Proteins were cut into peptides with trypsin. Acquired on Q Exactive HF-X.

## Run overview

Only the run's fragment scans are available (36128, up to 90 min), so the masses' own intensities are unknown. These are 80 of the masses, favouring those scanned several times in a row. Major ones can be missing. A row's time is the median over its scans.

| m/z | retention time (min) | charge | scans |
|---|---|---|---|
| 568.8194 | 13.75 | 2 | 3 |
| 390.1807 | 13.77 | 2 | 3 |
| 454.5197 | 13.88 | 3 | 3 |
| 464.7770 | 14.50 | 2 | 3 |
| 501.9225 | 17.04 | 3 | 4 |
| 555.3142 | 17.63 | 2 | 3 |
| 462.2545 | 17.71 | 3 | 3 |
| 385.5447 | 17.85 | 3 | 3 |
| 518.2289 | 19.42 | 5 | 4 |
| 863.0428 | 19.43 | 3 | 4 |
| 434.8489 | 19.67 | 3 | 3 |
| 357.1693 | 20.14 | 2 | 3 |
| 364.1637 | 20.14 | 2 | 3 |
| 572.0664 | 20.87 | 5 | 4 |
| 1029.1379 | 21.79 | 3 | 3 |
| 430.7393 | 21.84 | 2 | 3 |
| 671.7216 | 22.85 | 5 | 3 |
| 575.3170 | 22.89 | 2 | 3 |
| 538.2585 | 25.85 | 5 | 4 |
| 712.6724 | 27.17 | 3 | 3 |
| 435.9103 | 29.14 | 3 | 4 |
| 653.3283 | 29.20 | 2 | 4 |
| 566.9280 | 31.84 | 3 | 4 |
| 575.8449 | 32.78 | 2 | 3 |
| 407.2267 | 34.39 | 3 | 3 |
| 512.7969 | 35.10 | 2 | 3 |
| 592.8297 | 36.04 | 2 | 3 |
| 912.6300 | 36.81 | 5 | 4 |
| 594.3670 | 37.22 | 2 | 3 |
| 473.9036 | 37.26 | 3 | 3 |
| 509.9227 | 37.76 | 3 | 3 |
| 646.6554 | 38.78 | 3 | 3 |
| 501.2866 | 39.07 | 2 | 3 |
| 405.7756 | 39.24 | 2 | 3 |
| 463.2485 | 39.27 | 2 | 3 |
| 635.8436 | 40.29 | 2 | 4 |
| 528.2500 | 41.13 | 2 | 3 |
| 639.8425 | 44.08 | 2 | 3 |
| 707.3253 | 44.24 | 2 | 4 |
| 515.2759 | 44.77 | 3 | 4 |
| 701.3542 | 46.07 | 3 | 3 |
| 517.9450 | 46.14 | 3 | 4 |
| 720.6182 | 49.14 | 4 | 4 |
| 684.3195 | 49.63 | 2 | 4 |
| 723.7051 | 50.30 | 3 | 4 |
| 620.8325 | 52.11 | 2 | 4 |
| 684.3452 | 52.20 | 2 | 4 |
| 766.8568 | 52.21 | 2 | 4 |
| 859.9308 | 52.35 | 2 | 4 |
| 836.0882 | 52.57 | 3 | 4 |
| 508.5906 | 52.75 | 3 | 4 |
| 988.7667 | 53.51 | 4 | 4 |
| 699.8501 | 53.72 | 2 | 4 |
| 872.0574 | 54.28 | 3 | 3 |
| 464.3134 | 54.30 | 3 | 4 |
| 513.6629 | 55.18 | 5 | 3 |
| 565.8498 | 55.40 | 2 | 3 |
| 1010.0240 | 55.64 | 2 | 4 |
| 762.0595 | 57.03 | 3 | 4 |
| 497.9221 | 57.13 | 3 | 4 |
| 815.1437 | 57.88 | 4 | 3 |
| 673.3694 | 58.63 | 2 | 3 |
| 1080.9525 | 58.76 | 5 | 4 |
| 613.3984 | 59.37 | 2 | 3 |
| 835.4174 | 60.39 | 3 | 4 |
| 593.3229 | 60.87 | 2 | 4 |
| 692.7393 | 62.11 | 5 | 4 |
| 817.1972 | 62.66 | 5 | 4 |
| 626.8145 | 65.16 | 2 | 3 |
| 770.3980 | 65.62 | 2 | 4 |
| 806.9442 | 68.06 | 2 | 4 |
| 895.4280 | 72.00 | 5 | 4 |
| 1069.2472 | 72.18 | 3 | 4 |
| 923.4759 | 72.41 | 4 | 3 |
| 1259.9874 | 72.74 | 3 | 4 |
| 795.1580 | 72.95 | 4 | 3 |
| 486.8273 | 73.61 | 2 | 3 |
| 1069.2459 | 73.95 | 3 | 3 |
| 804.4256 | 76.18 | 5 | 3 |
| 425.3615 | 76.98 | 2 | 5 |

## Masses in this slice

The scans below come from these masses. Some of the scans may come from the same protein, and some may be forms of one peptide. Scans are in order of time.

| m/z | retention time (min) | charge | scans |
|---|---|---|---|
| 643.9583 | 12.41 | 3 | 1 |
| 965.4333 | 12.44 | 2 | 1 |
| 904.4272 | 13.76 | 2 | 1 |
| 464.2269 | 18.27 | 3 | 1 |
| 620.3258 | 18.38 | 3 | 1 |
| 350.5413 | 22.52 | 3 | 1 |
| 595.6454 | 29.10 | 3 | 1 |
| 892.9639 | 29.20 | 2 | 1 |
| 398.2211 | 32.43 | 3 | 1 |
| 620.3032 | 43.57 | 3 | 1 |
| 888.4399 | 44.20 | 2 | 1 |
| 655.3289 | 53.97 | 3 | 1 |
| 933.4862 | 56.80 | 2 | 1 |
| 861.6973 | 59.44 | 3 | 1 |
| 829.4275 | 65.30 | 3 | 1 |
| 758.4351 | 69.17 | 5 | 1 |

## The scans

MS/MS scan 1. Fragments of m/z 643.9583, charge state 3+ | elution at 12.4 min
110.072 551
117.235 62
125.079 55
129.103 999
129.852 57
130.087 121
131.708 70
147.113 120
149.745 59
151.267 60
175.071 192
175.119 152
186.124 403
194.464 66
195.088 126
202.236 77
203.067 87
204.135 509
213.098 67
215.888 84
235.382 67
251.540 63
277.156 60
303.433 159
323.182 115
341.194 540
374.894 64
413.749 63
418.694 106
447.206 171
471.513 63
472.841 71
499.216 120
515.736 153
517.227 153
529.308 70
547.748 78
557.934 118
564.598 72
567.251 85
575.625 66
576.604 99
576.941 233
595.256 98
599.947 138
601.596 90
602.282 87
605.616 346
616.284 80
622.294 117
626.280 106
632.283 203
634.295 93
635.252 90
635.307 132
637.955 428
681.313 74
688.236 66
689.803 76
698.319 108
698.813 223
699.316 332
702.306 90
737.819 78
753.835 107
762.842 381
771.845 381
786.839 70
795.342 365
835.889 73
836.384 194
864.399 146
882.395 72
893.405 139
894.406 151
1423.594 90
Putative peptide: DSGKEQGPTHGHGWDHGK
Probability: 99%
Runners-up: none close
What each peak is: 110.07 [H immonium], 129.10 [y1-H2O], 130.09 [y1-NH3], 147.11 [y1], 175.07 [a2], 186.12 [y2-H2O], 195.09 [HG internal], 203.07 [b2], 204.14 [y2], 323.18 [y3-H2O], 341.19 [y3], 418.69 [y7++], 447.21 [y8++], 499.22 [b5-H2O], 515.74 [y9++], 517.23 [b5], 547.75 [b11++], 576.60 [y16+++], 605.62 [y17+++], 616.28 [b12++], 634.30 [y12-H2O++], 637.96 [p-H2O+++], 681.31 [y6-H2O], 698.32 [y13-H2O++], 698.81 [y13-NH3++], 699.32 [y6], 702.31 [b7], 762.84 [y14-H2O++], 771.85 [y14++], 795.34 [b15++], 835.89 [y15++], 836.38 [y7], 864.40 [y16++], 882.40 [b9-H2O], 893.41 [y8], 894.41 [y8 M+1]

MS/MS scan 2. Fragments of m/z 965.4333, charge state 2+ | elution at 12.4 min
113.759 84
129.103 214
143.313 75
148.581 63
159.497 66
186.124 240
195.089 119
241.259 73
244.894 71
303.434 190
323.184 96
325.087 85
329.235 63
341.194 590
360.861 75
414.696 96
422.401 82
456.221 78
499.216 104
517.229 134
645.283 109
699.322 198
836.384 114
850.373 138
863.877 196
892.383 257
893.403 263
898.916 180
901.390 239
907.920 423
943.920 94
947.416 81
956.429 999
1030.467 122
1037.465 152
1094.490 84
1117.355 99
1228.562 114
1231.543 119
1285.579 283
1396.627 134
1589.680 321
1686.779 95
The same neutral mass as scan 1, at another charge and at about the same time. Recurring here: scan 1's b5, y3, y6, y7 and y8.
Putative peptide: DSGKEQGPTHGHGWDHGK
Probability: 99%
Runners-up: none close
What each peak is: 129.10 [y1-H2O], 186.12 [y2-H2O], 195.09 [HG internal], 323.18 [y3-H2O], 341.19 [y3], 456.22 [y4], 499.22 [b5-H2O], 517.23 [b5], 645.28 [b6], 699.32 [y6], 836.38 [y7], 863.88 [b16++], 892.38 [b17++], 893.40 [y8], 898.92 [y17-H2O++], 907.92 [y17++], 956.43 [p-H2O++], 1030.47 [y9], 1037.47 [b10], 1094.49 [b11], 1228.56 [y11], 1231.54 [b12], 1285.58 [y12], 1396.63 [y13-NH3], 1589.68 [b15]

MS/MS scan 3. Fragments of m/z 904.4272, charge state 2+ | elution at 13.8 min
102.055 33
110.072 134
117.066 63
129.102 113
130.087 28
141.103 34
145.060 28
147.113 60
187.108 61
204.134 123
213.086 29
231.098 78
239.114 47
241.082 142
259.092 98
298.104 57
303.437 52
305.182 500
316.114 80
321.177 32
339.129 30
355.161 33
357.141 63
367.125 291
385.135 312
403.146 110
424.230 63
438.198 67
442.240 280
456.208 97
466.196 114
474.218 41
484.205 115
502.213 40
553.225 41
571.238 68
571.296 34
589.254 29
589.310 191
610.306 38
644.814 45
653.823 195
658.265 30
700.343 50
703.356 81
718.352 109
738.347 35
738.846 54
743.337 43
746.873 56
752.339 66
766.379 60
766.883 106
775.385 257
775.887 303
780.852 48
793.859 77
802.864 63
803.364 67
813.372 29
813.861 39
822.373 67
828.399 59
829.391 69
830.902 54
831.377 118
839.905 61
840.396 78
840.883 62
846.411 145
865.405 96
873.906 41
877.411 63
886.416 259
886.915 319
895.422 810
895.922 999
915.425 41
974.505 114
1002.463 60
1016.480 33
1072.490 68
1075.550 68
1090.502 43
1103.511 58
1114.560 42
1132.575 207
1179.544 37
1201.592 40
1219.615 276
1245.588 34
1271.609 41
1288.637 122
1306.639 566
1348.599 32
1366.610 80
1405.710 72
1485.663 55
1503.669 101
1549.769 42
Putative peptide: EEGSVSSGTKQEFHTGK
Probability: 99%
Runners-up: none close
What each peak is: 102.06 [a1], 110.07 [H immonium], 117.07 [GS-CO internal], 129.10 [y1-H2O], 130.09 [y1-NH3], 145.06 [GS internal], 147.11 [y1], 187.11 [y2-NH3], 204.13 [y2], 231.10 [a2], 239.11 [HT internal], 241.08 [b2-H2O], 259.09 [b2], 298.10 [b3-H2O], 305.18 [y3], 316.11 [b3], 385.14 [b4-H2O], 403.15 [b4], 424.23 [y4-H2O], 442.24 [y4], 474.22 [a5], 484.21 [b5-H2O], 502.21 [b5], 571.24 [b6-H2O], 571.30 [y5-H2O], 589.31 [y5], 610.31 [y11++], 644.81 [y12-H2O++], 653.82 [y12++], 658.27 [b7-H2O], 700.34 [y6-H2O], 703.36 [y13++], 718.35 [y6], 743.34 [b14-H2O++], 746.87 [y14++], 752.34 [b14++], 766.38 [y15-H2O++], 766.88 [y15-H2O++ M+1], 775.39 [y15++], 775.89 [y15++ M+1], 793.86 [b15-H2O++], 802.86 [b15++], 803.36 [b15++ M+1], 822.37 [b16-H2O++], 828.40 [y7-H2O], 829.39 [y7-NH3], 830.90 [y16-H2O++], 831.38 [b16++], 839.91 [y16++], 846.41 [y7], 895.42 [p-H2O++], 895.92 [p-NH3++], 974.51 [y8], 1072.49 [b11-H2O], 1075.55 [y9], 1090.50 [b11], 1114.56 [y10-H2O], 1132.58 [y10], 1201.59 [y11-H2O], 1219.62 [y11], 1288.64 [y12-H2O], 1306.64 [y12], 1348.60 [b13-H2O], 1366.61 [b13], 1405.71 [y13], 1485.66 [b14-H2O], 1503.67 [b14], 1549.77 [y15]

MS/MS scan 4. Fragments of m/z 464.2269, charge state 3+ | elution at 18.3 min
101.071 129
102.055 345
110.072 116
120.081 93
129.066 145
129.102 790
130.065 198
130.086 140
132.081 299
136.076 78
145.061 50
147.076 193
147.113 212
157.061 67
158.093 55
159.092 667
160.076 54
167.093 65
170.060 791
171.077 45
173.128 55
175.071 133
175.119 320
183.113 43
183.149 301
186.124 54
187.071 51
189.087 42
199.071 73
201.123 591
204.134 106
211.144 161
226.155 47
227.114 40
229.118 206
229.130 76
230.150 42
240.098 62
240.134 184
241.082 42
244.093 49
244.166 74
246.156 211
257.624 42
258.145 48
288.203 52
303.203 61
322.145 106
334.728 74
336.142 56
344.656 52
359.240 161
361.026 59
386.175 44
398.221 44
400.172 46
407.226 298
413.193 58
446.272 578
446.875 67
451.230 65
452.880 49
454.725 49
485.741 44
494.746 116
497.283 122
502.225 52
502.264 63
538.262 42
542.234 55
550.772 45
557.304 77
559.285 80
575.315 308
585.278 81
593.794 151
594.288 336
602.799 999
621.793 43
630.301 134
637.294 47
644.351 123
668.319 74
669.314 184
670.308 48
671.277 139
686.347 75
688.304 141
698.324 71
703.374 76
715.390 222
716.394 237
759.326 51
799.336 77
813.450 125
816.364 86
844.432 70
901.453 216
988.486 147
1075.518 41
Putative peptide: WSREEQESLAR
Probability: 99%
Runners-up: none close
What each peak is: 101.07 [Q immonium], 102.06 [E immonium], 158.09 [y1-NH3], 159.09 [W immonium], 175.12 [y1], 229.13 [y2-NH3], 246.16 [y2], 336.14 [b5-NH3++], 344.66 [b5++], 359.24 [y3], 400.17 [b6-NH3++], 413.19 [b3-NH3], 446.27 [y4], 502.23 [SREE internal], 542.23 [b4-NH3], 550.77 [y9-NH3++], 557.30 [y5-H2O], 559.29 [y9++], 575.32 [y5], 593.79 [y10-H2O++], 594.29 [y10-NH3++], 602.80 [y10++], 671.28 [b5-NH3], 686.35 [y6-NH3], 688.30 [b5], 703.37 [y6], 799.34 [b6-NH3], 816.36 [b6]

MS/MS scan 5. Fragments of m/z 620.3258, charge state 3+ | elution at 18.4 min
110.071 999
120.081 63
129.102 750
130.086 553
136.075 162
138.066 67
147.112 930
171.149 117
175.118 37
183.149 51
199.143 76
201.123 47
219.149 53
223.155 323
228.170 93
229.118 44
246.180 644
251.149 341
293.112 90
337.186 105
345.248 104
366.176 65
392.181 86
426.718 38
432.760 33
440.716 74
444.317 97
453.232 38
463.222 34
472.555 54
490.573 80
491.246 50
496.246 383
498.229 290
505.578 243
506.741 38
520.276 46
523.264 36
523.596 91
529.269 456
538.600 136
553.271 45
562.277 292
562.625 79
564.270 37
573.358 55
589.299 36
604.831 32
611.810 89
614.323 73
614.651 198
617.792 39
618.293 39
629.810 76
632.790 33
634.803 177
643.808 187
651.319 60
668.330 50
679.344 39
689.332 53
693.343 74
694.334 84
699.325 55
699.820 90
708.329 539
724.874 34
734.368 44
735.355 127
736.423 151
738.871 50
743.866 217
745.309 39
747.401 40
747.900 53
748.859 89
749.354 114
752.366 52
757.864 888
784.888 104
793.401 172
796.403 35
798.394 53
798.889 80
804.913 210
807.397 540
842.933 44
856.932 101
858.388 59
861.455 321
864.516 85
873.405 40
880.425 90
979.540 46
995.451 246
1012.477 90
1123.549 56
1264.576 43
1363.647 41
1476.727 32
Putative peptide: HLDRETQDKYEVVVK
Probability: 99%
Runners-up: none close
What each peak is: 110.07 [H immonium], 129.10 [y1-H2O], 130.09 [y1-NH3], 136.08 [Y immonium], 147.11 [y1], 171.15 [VV-CO internal], 199.14 [VV internal], 201.12 [LD-CO internal], 223.16 [a2], 228.17 [y2-H2O], 229.12 [LD internal], 246.18 [y2], 251.15 [b2], 293.11 [YE internal], 345.25 [y3], 366.18 [b3], 392.18 [YEV internal], 432.76 [y7++], 440.72 [b7++], 444.32 [y4], 491.25 [YEVV internal], 498.23 [b8++], 520.28 [KYEV internal], 553.27 [b9-H2O++], 562.28 [b9++], 573.36 [y5], 604.83 [y10++], 614.32 [p-H2O+++], 614.65 [p-NH3+++], 634.80 [b10-H2O++], 643.81 [b10++], 651.32 [b5], 699.33 [b11-H2O++], 699.82 [b11-NH3++], 708.33 [b11++], 736.42 [y6], 747.40 [y12++], 747.90 [y12++ M+1], 748.86 [b12-H2O++], 749.35 [b12-NH3++], 752.37 [b6], 757.86 [b12++], 796.40 [y13-NH3++], 798.39 [b13-H2O++], 798.89 [b13-NH3++], 804.91 [y13++], 807.40 [b13++], 856.93 [b14++], 861.46 [y14++], 864.52 [y7], 880.43 [b7], 979.54 [y8], 995.45 [b8], 1123.55 [b9]

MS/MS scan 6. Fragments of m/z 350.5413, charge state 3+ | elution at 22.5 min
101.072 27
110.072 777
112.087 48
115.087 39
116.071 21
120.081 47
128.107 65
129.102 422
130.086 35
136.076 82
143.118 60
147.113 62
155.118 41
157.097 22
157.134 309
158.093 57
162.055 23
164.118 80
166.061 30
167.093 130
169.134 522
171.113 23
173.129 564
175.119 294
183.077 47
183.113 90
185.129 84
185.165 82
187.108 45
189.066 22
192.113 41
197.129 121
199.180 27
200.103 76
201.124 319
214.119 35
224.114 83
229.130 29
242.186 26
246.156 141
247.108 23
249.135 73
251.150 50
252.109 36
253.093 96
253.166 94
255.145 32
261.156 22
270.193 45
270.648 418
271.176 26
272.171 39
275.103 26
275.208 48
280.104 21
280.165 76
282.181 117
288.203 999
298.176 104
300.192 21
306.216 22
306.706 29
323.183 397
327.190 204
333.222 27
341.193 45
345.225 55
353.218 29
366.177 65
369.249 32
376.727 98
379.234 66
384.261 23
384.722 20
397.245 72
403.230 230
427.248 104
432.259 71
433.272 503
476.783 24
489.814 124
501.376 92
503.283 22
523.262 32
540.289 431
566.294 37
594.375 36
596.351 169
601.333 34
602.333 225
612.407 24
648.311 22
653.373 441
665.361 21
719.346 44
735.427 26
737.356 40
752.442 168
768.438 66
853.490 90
Putative peptide: PVTVIHDIR
Probability: 99%
Runners-up: none close
What each peak is: 110.07 [H immonium], 112.09 [R-NH3 immonium], 158.09 [y1-NH3], 169.13 [a2], 173.13 [VT-CO internal], 175.12 [y1], 183.11 [VT-H2O internal], 197.13 [b2], 201.12 [VT internal], 251.15 [IH internal], 253.09 [HD internal], 270.19 [y2-H2O], 270.65 [y4++], 271.18 [y2-NH3], 280.17 [b3-H2O], 282.18 [VTV-H2O internal], 288.20 [y2], 298.18 [b3], 300.19 [VTV internal], 327.19 [y5++], 366.18 [IHD internal], 369.25 [a4], 376.73 [y6++], 379.23 [b4-H2O], 397.25 [b4], 403.23 [y3], 427.25 [y7++], 476.78 [y8++], 523.26 [y4-NH3], 540.29 [y4], 653.37 [y5], 752.44 [y6], 853.49 [y7]

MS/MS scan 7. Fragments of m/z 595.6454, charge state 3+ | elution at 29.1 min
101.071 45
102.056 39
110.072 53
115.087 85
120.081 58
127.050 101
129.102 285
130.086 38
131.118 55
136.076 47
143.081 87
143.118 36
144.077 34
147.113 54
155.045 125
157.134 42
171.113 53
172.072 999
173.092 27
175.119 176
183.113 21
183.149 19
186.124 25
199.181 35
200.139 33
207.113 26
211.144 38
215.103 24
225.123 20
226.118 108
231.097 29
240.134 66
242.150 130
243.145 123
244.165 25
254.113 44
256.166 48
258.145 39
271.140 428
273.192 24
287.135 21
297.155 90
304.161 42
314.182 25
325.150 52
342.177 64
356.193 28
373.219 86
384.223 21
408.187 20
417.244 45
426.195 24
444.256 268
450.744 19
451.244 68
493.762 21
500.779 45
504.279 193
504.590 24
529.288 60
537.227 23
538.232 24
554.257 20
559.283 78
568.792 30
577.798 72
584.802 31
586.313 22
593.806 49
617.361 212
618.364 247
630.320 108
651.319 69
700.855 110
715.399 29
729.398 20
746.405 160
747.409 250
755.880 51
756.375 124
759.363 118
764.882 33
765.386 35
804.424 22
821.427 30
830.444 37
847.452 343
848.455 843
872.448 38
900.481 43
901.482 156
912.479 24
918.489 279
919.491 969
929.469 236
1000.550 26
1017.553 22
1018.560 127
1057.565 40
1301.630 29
Putative peptide: AALQVDEKGLEADAPTR at M+1
Probability: 99%
Runners-up: none close
What each peak is: 101.07 [Q immonium], 102.06 [E immonium], 115.09 [a2], 143.08 [b2], 175.12 [y1], 256.17 [b3], 271.14 [y5-H2O++], 356.19 [y3-NH3], 373.22 [y3], 384.22 [b4], 444.26 [y4], 504.28 [b10-H2O++], 529.29 [y10++], 559.28 [y5], 584.80 [y11-H2O++], 593.81 [y11++], 630.32 [y6], 651.32 [y12++], 700.86 [y13++], 755.88 [y14-H2O++], 756.38 [y14-NH3++], 759.36 [y7], 764.88 [y14++], 765.39 [y14++ M+1], 821.43 [y15++], 872.45 [y8], 912.48 [b9], 929.47 [y9], 1057.57 [y10], 1301.63 [y12]

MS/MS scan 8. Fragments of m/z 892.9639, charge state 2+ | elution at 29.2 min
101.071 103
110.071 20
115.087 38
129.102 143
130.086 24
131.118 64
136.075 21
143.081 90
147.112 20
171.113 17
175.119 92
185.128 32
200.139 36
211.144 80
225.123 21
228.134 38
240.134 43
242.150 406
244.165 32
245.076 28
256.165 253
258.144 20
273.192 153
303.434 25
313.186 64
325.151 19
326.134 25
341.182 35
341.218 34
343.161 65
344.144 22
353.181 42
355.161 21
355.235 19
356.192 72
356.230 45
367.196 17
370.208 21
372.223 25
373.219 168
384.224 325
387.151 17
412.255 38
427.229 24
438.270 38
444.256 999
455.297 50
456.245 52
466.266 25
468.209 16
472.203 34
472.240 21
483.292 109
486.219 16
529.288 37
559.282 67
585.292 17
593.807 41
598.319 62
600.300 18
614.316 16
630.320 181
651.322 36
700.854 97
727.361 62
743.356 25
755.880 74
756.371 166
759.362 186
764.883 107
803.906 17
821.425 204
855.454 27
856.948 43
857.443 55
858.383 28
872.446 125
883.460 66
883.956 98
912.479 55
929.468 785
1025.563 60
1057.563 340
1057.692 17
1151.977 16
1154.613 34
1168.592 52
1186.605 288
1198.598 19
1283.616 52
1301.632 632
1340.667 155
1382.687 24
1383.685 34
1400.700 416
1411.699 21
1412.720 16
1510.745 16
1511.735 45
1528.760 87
Putative peptide: AALQVDEKGLEADAPTR at M+1
Probability: 99%
Runners-up: none close
What each peak is: 101.07 [Q immonium], 115.09 [a2], 143.08 [b2], 171.11 [GL internal], 175.12 [y1], 185.13 [AL internal], 200.14 [QV-CO internal], 228.13 [QV internal], 240.13 [EK-H2O internal], 242.15 [LQ internal], 245.08 [DE internal], 256.17 [b3], 258.14 [EK internal], 313.19 [ALQ internal], 326.13 [VDE-H2O internal], 341.22 [LQV internal], 343.16 [QVD internal], 344.14 [VDE internal], 355.16 [ADAP internal], 356.19 [y3-NH3], 356.23 [a4], 367.20 [b4-NH3], 373.22 [y3], 384.22 [b4], 387.15 [EADA internal], 412.26 [ALQV internal], 427.23 [y4-NH3], 444.26 [y4], 455.30 [a5], 456.25 [LQVD internal], 466.27 [b5-NH3], 472.20 [QVDE internal], 472.24 [VDEK internal], 483.29 [b5], 529.29 [y10++], 559.28 [y5], 585.29 [y11-NH3++], 593.81 [y11++], 598.32 [b6], 630.32 [y6], 651.32 [y12++], 700.85 [y13++], 727.36 [b7], 755.88 [y14-H2O++], 756.37 [y14-NH3++], 759.36 [y7], 764.88 [y14++], 821.43 [y15++], 855.45 [b8], 856.95 [y16++], 857.44 [y16++ M+1], 872.45 [y8], 883.46 [p-H2O++], 883.96 [p-NH3++], 912.48 [b9], 929.47 [y9], 1025.56 [b10], 1057.56 [y10], 1154.61 [b11], 1168.59 [y11-H2O], 1186.61 [y11], 1283.62 [y12-H2O], 1301.63 [y12], 1340.67 [b13], 1382.69 [y13-H2O], 1383.69 [y13-NH3], 1400.70 [y13], 1411.70 [b14], 1510.75 [y14-H2O], 1511.74 [y14-NH3], 1528.76 [y14]

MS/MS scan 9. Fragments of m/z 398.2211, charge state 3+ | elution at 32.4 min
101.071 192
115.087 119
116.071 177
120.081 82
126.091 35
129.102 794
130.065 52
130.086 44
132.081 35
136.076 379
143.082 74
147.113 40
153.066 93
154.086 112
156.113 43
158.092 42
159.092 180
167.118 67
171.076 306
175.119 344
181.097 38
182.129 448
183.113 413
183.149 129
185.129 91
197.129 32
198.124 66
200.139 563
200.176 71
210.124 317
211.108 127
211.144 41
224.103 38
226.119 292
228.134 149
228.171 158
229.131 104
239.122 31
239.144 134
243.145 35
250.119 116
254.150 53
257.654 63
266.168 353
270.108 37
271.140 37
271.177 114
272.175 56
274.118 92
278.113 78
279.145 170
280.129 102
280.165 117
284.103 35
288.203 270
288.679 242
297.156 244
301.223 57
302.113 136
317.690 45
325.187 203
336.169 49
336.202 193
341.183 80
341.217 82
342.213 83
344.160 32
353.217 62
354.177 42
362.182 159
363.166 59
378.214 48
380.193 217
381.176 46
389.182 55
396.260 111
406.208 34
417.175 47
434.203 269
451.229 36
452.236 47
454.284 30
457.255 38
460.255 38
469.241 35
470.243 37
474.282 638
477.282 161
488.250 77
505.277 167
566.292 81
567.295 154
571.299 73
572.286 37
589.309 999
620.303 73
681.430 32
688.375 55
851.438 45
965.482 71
Putative peptide: VKNYVDWIR
Probability: 99%
Runners-up: none close
What each peak is: 136.08 [Y immonium], 158.09 [y1-NH3], 159.09 [W immonium], 175.12 [y1], 200.18 [a2], 211.14 [b2-NH3], 228.17 [b2], 229.13 [y3-NH3++], 271.18 [y2-NH3], 288.20 [y2], 325.19 [b3-NH3], 342.21 [b3], 406.21 [KNY internal], 457.26 [y3-NH3], 474.28 [y3], 477.28 [a4], 488.25 [b4-NH3], 505.28 [b4], 571.30 [y4-H2O], 572.29 [y4-NH3], 589.31 [y4], 688.38 [y5], 851.44 [y6], 965.48 [y7]

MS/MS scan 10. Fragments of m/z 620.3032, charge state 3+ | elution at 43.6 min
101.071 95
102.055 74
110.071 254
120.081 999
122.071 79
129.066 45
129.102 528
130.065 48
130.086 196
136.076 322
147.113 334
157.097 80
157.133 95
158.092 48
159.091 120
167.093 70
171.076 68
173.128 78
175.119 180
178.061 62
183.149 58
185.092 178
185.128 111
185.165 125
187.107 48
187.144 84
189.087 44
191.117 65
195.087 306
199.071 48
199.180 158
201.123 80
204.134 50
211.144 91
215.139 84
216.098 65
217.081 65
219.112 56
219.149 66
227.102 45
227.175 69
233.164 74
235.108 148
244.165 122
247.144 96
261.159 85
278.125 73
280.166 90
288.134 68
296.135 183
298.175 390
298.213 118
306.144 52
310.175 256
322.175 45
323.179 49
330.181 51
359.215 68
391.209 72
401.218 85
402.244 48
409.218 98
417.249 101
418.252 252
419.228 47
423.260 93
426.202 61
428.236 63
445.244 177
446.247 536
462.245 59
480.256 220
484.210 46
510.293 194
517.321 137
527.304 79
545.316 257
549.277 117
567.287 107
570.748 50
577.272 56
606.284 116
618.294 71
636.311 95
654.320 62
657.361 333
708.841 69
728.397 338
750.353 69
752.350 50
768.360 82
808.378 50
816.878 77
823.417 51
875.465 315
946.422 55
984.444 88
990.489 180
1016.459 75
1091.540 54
Putative peptide: GHTLASSNTDFAFSLYK
Probability: 99%
Runners-up: none close
What each peak is: 110.07 [H immonium], 120.08 [F immonium], 129.10 [y1-H2O], 130.09 [y1-NH3], 136.08 [Y immonium], 147.11 [y1], 157.13 [LA-CO internal], 167.09 [a2], 173.13 [SL-CO internal], 185.13 [LA internal], 187.14 [TL-CO internal], 189.09 [TD-CO internal], 191.12 [FA-CO internal], 195.09 [b2], 199.07 [TD-H2O internal], 201.12 [SL internal], 215.14 [TL internal], 216.10 [NT internal], 217.08 [TD internal], 219.11 [FA internal], 235.11 [FS internal], 278.13 [b3-H2O], 288.13 [AFS-H2O internal], 296.14 [b3], 306.14 [AFS internal], 310.18 [y2], 391.21 [b4-H2O], 409.22 [b4], 419.23 [AFSL internal], 423.26 [y3], 426.20 [b9-H2O++], 462.25 [b5-H2O], 480.26 [b5], 484.21 [b10-NH3++], 510.29 [y4], 549.28 [b6-H2O], 567.29 [b6], 636.31 [b7-H2O], 654.32 [b7], 657.36 [y5], 728.40 [y6], 750.35 [b8-H2O], 768.36 [b8], 875.47 [y7], 984.44 [b10], 990.49 [y8], 1091.54 [y9]

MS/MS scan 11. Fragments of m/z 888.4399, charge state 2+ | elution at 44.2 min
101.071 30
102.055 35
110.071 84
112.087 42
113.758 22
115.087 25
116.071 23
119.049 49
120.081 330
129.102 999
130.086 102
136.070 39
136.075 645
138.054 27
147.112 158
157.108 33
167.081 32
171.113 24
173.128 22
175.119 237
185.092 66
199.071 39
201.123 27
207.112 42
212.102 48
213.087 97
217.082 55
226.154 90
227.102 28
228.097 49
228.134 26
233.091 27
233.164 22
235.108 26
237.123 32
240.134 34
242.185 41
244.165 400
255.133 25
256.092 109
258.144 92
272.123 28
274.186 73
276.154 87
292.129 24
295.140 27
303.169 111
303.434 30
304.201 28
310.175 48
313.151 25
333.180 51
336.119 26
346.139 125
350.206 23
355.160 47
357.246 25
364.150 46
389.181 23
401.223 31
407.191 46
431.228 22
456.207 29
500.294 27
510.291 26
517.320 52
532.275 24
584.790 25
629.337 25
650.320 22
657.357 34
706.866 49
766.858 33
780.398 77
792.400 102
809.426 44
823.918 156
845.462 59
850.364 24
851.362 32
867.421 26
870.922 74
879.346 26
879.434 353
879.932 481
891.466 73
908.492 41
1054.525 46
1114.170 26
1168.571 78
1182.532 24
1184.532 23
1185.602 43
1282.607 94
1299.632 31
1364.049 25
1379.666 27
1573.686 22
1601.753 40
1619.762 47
Putative peptide: ESFLNNYVYEVSRR
Probability: 99%
Runners-up: none close
What each peak is: 102.06 [a1], 112.09 [R-NH3 immonium], 120.08 [F immonium], 136.08 [Y immonium], 157.11 [y1-H2O], 175.12 [y1], 199.07 [b2-H2O], 207.11 [SF-CO internal], 217.08 [b2], 228.13 [LN internal], 235.11 [SF internal], 346.14 [b3-H2O], 364.15 [b3], 401.22 [y3-NH3], 500.29 [y4-NH3], 517.32 [y4], 584.79 [y9-NH3++], 629.34 [y5-NH3], 650.32 [y10++], 706.87 [y11++], 780.40 [y12++], 792.40 [y6-NH3], 809.43 [y6], 823.92 [y13++], 850.36 [b7-H2O], 851.36 [b7-NH3], 879.43 [p-H2O++], 879.93 [p-NH3++], 891.47 [y7-NH3], 908.49 [y7], 1054.53 [y8-NH3], 1168.57 [y9-NH3], 1185.60 [y9], 1282.61 [y10-NH3], 1299.63 [y10], 1601.75 [b13]

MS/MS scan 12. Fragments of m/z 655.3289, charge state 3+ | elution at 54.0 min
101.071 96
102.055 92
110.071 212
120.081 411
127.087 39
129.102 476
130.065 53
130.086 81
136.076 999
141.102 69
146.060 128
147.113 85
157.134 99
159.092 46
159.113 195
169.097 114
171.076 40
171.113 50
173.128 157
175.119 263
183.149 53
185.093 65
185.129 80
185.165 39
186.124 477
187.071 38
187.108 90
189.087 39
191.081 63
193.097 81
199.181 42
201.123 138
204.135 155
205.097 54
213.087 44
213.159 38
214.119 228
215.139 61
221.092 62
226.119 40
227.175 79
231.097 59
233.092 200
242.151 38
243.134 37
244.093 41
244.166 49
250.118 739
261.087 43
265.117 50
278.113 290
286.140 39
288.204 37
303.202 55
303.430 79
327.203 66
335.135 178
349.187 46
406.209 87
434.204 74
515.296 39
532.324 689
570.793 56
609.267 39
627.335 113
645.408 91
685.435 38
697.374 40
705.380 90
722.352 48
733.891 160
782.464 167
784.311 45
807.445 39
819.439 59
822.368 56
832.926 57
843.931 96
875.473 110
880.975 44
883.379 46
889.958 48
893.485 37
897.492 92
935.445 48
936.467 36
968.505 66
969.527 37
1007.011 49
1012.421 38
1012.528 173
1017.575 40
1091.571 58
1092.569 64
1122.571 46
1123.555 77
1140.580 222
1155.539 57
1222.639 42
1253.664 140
Putative peptide: NYGYGGVIQDDHIPFLR
Probability: 99%
Runners-up: none close
What each peak is: 101.07 [Q immonium], 110.07 [H immonium], 120.08 [F immonium], 136.08 [Y immonium], 175.12 [y1], 185.17 [VI-CO internal], 193.10 [YG-CO internal], 213.16 [VI internal], 214.12 [GGV internal], 221.09 [YG internal], 242.15 [IQ internal], 244.09 [QD internal], 250.12 [a2], 261.09 [b2-NH3], 278.11 [b2], 288.20 [y2], 327.20 [GGVI internal], 335.14 [b3], 515.30 [y4-NH3], 532.32 [y4], 570.79 [y9++], 627.34 [y10++], 645.41 [y5], 705.38 [y12++], 733.89 [y13++], 782.46 [y6], 843.93 [y15++], 897.49 [y7], 1012.53 [y8], 1122.57 [y9-H2O], 1123.56 [y9-NH3], 1140.58 [y9], 1253.66 [y10]

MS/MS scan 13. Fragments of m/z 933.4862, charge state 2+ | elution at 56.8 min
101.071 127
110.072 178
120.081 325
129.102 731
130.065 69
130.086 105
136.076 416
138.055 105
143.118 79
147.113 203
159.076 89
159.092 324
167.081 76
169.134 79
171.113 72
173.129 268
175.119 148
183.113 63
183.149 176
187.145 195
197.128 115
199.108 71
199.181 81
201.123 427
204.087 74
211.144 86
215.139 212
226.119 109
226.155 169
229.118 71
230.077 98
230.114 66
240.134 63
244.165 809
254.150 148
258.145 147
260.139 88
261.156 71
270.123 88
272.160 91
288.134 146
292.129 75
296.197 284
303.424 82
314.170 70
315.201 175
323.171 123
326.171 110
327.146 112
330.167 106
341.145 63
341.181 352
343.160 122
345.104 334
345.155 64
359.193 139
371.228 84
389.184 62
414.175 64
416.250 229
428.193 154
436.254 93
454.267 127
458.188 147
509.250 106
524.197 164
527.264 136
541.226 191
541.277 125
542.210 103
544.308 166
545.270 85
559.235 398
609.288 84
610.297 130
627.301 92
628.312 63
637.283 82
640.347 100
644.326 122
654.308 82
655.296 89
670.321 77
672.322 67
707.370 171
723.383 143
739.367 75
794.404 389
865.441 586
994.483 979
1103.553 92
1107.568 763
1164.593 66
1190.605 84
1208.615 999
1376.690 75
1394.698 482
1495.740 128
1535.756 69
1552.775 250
Putative peptide: ISIGTWTIEASYQTAPK
Probability: 99%
Runners-up: none close
What each peak is: 101.07 [Q immonium], 129.10 [y1-H2O], 130.09 [y1-NH3], 136.08 [Y immonium], 143.12 [IG-CO internal], 147.11 [y1], 159.08 [GT internal], 159.09 [W immonium], 171.11 [IG internal], 173.13 [a2], 183.11 [b2-H2O], 187.15 [TI-CO internal], 197.13 [TI-H2O internal], 201.12 [b2], 215.14 [TI internal], 226.16 [y2-H2O], 230.11 [QT internal], 240.13 [SIG-H2O internal], 244.17 [y2], 254.15 [IGT-H2O internal], 258.15 [SIG internal], 260.14 [TW-CO internal], 270.12 [TW-H2O internal], 272.16 [IGT internal], 288.13 [TW internal], 292.13 [YQ internal], 296.20 [b3-H2O], 314.17 [IEA internal], 315.20 [y3], 327.15 [GTW-H2O internal], 345.16 [GTW internal], 359.19 [SIGT internal], 371.23 [b4], 389.18 [TWT internal], 416.25 [y4], 454.27 [b5-H2O], 544.31 [y5], 640.35 [b6-H2O], 707.37 [y6], 739.37 [y13-H2O++], 794.40 [y7], 865.44 [y8], 994.48 [y9], 1107.57 [y10], 1190.61 [y11-H2O], 1208.62 [y11], 1376.69 [y12-H2O], 1394.70 [y12], 1495.74 [y13], 1552.78 [y14]

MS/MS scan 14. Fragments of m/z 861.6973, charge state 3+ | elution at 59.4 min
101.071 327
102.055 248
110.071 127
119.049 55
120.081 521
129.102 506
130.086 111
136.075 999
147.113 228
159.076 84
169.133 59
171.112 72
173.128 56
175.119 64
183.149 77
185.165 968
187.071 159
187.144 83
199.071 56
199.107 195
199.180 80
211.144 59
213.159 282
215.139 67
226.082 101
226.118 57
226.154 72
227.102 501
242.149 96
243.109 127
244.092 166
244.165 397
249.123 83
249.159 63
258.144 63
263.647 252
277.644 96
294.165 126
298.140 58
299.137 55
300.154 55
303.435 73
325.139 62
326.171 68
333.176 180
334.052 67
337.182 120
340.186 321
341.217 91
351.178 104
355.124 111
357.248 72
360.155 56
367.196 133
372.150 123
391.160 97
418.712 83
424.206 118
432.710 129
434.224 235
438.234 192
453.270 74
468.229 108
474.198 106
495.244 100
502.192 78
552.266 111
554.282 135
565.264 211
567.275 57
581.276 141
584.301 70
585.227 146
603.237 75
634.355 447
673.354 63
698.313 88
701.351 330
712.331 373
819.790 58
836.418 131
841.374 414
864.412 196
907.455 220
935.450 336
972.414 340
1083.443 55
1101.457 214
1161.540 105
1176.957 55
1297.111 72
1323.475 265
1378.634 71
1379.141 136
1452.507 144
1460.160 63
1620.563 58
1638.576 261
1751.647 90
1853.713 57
Putative peptide: VIQNEFTLGEEC(+119.00)EMEFMTGEK
Probability: 90%
Runners-up: none close
What each peak is: 101.07 [Q immonium], 102.06 [E immonium], 120.08 [F immonium], 129.10 [y1-H2O], 130.09 [y1-NH3], 147.11 [y1], 185.17 [a2], 213.16 [b2], 258.14 [y2-H2O], 300.15 [LGE internal], 333.18 [y3], 341.22 [b3], 372.15 [QNE internal], 391.16 [NEF internal], 434.22 [y4], 438.23 [b4-NH3], 565.26 [y5], 567.28 [b5-NH3], 584.30 [b5], 712.33 [y6], 819.79 [y13++], 841.37 [y7], 972.41 [y8], 1083.44 [y9-H2O], 1101.46 [y9], 1176.96 [y19-H2O++], 1323.48 [y10], 1452.51 [y11], 1620.56 [y13-H2O], 1638.58 [y13], 1751.65 [y14]

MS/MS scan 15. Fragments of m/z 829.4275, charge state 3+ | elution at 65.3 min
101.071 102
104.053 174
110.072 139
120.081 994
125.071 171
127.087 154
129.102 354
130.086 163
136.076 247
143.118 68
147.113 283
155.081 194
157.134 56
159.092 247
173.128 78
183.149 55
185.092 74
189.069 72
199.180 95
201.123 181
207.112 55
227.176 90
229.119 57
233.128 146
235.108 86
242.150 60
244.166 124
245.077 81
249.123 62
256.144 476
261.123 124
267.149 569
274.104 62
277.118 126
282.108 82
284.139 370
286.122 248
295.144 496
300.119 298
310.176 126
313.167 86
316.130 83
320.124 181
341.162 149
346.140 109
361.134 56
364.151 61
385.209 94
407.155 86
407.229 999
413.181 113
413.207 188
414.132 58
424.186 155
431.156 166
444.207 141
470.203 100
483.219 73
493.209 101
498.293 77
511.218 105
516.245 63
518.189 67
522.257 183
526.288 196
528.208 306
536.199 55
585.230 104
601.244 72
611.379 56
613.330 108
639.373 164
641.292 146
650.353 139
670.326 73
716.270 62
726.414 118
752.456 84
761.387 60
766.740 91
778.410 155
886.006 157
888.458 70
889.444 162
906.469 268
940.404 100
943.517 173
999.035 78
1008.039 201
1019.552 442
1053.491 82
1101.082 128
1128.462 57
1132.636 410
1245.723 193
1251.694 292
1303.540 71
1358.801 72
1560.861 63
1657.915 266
Putative peptide: MGPWEDIPSDLLLLQQKDPYK
Probability: 99%
Runners-up: none close
What each peak is: 101.07 [Q immonium], 104.05 [M immonium], 129.10 [y1-H2O], 130.09 [y1-NH3], 136.08 [Y immonium], 147.11 [y1], 159.09 [W immonium], 189.07 [b2], 282.11 [PSD-H2O internal], 286.12 [b3], 300.12 [PSD internal], 310.18 [y2], 341.16 [GPW internal], 407.23 [y3], 413.18 [PWE internal], 431.16 [WED internal], 470.20 [GPWE internal], 522.26 [y4], 526.29 [PSDLL internal], 528.21 [PWED internal], 601.24 [b5], 639.37 [PSDLLL internal], 641.29 [PWEDI internal], 650.35 [y5], 716.27 [b6], 761.39 [y6-NH3], 766.74 [y19+++], 778.41 [y6], 886.01 [y15++], 888.46 [y7-H2O], 889.44 [y7-NH3], 906.47 [y7], 943.52 [y16++], 999.04 [y17-H2O++], 1008.04 [y17++], 1019.55 [y8], 1101.08 [y18++], 1128.46 [b10], 1132.64 [y9], 1245.72 [y10], 1358.80 [y11], 1560.86 [y13], 1657.92 [y14]

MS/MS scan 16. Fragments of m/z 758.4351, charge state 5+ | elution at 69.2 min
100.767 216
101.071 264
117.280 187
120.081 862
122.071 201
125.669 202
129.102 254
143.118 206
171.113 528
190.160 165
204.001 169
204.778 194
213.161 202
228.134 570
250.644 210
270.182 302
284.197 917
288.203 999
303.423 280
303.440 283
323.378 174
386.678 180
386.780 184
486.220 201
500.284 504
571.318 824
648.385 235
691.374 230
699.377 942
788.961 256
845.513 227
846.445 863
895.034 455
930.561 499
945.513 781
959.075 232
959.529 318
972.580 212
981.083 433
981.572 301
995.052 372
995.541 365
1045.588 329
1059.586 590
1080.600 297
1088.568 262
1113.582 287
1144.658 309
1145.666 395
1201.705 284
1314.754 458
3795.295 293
Putative peptide: VQLPKLHLKYQLDLVATLSQLGLQELFQAPDLR
Probability: 90%
Runners-up: none close
What each peak is: 101.07 [Q immonium], 120.08 [F immonium], 143.12 [VA-CO internal], 171.11 [VA internal], 213.16 [LV internal], 228.13 [b2], 250.64 [y4++], 284.20 [LVA internal], 288.20 [y2], 500.28 [y4], 571.32 [y5], 699.38 [y6], 788.96 [b13++], 845.51 [b14++], 846.45 [y7], 895.03 [b15++], 930.56 [b16++], 959.53 [y8], 972.58 [b17-NH3++], 981.08 [b17++], 981.57 [b26+++], 1088.57 [y9], 1201.71 [b21++]

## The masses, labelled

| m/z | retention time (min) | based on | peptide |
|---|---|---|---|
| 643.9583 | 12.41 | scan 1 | DSGKEQGPTHGHGWDHGK |
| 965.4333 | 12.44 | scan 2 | DSGKEQGPTHGHGWDHGK |
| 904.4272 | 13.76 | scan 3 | EEGSVSSGTKQEFHTGK |
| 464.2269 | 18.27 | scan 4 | WSREEQESLAR |
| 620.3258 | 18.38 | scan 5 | HLDRETQDKYEVVVK |
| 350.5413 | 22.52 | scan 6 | PVTVIHDIR |
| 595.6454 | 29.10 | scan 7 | AALQVDEKGLEADAPTR at M+1 |
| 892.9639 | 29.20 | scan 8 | AALQVDEKGLEADAPTR at M+1 |
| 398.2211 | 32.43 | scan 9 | VKNYVDWIR |
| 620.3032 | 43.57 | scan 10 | GHTLASSNTDFAFSLYK |
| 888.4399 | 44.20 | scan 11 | ESFLNNYVYEVSRR |
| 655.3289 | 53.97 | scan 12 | NYGYGGVIQDDHIPFLR |
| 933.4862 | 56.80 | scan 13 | ISIGTWTIEASYQTAPK |
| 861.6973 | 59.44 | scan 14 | VIQNEFTLGEEC(+119.00)EMEFMTGEK |
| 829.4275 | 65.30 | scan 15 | MGPWEDIPSDLLLLQQKDPYK |
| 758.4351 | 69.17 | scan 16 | VQLPKLHLKYQLDLVATLSQLGLQELFQAPDLR |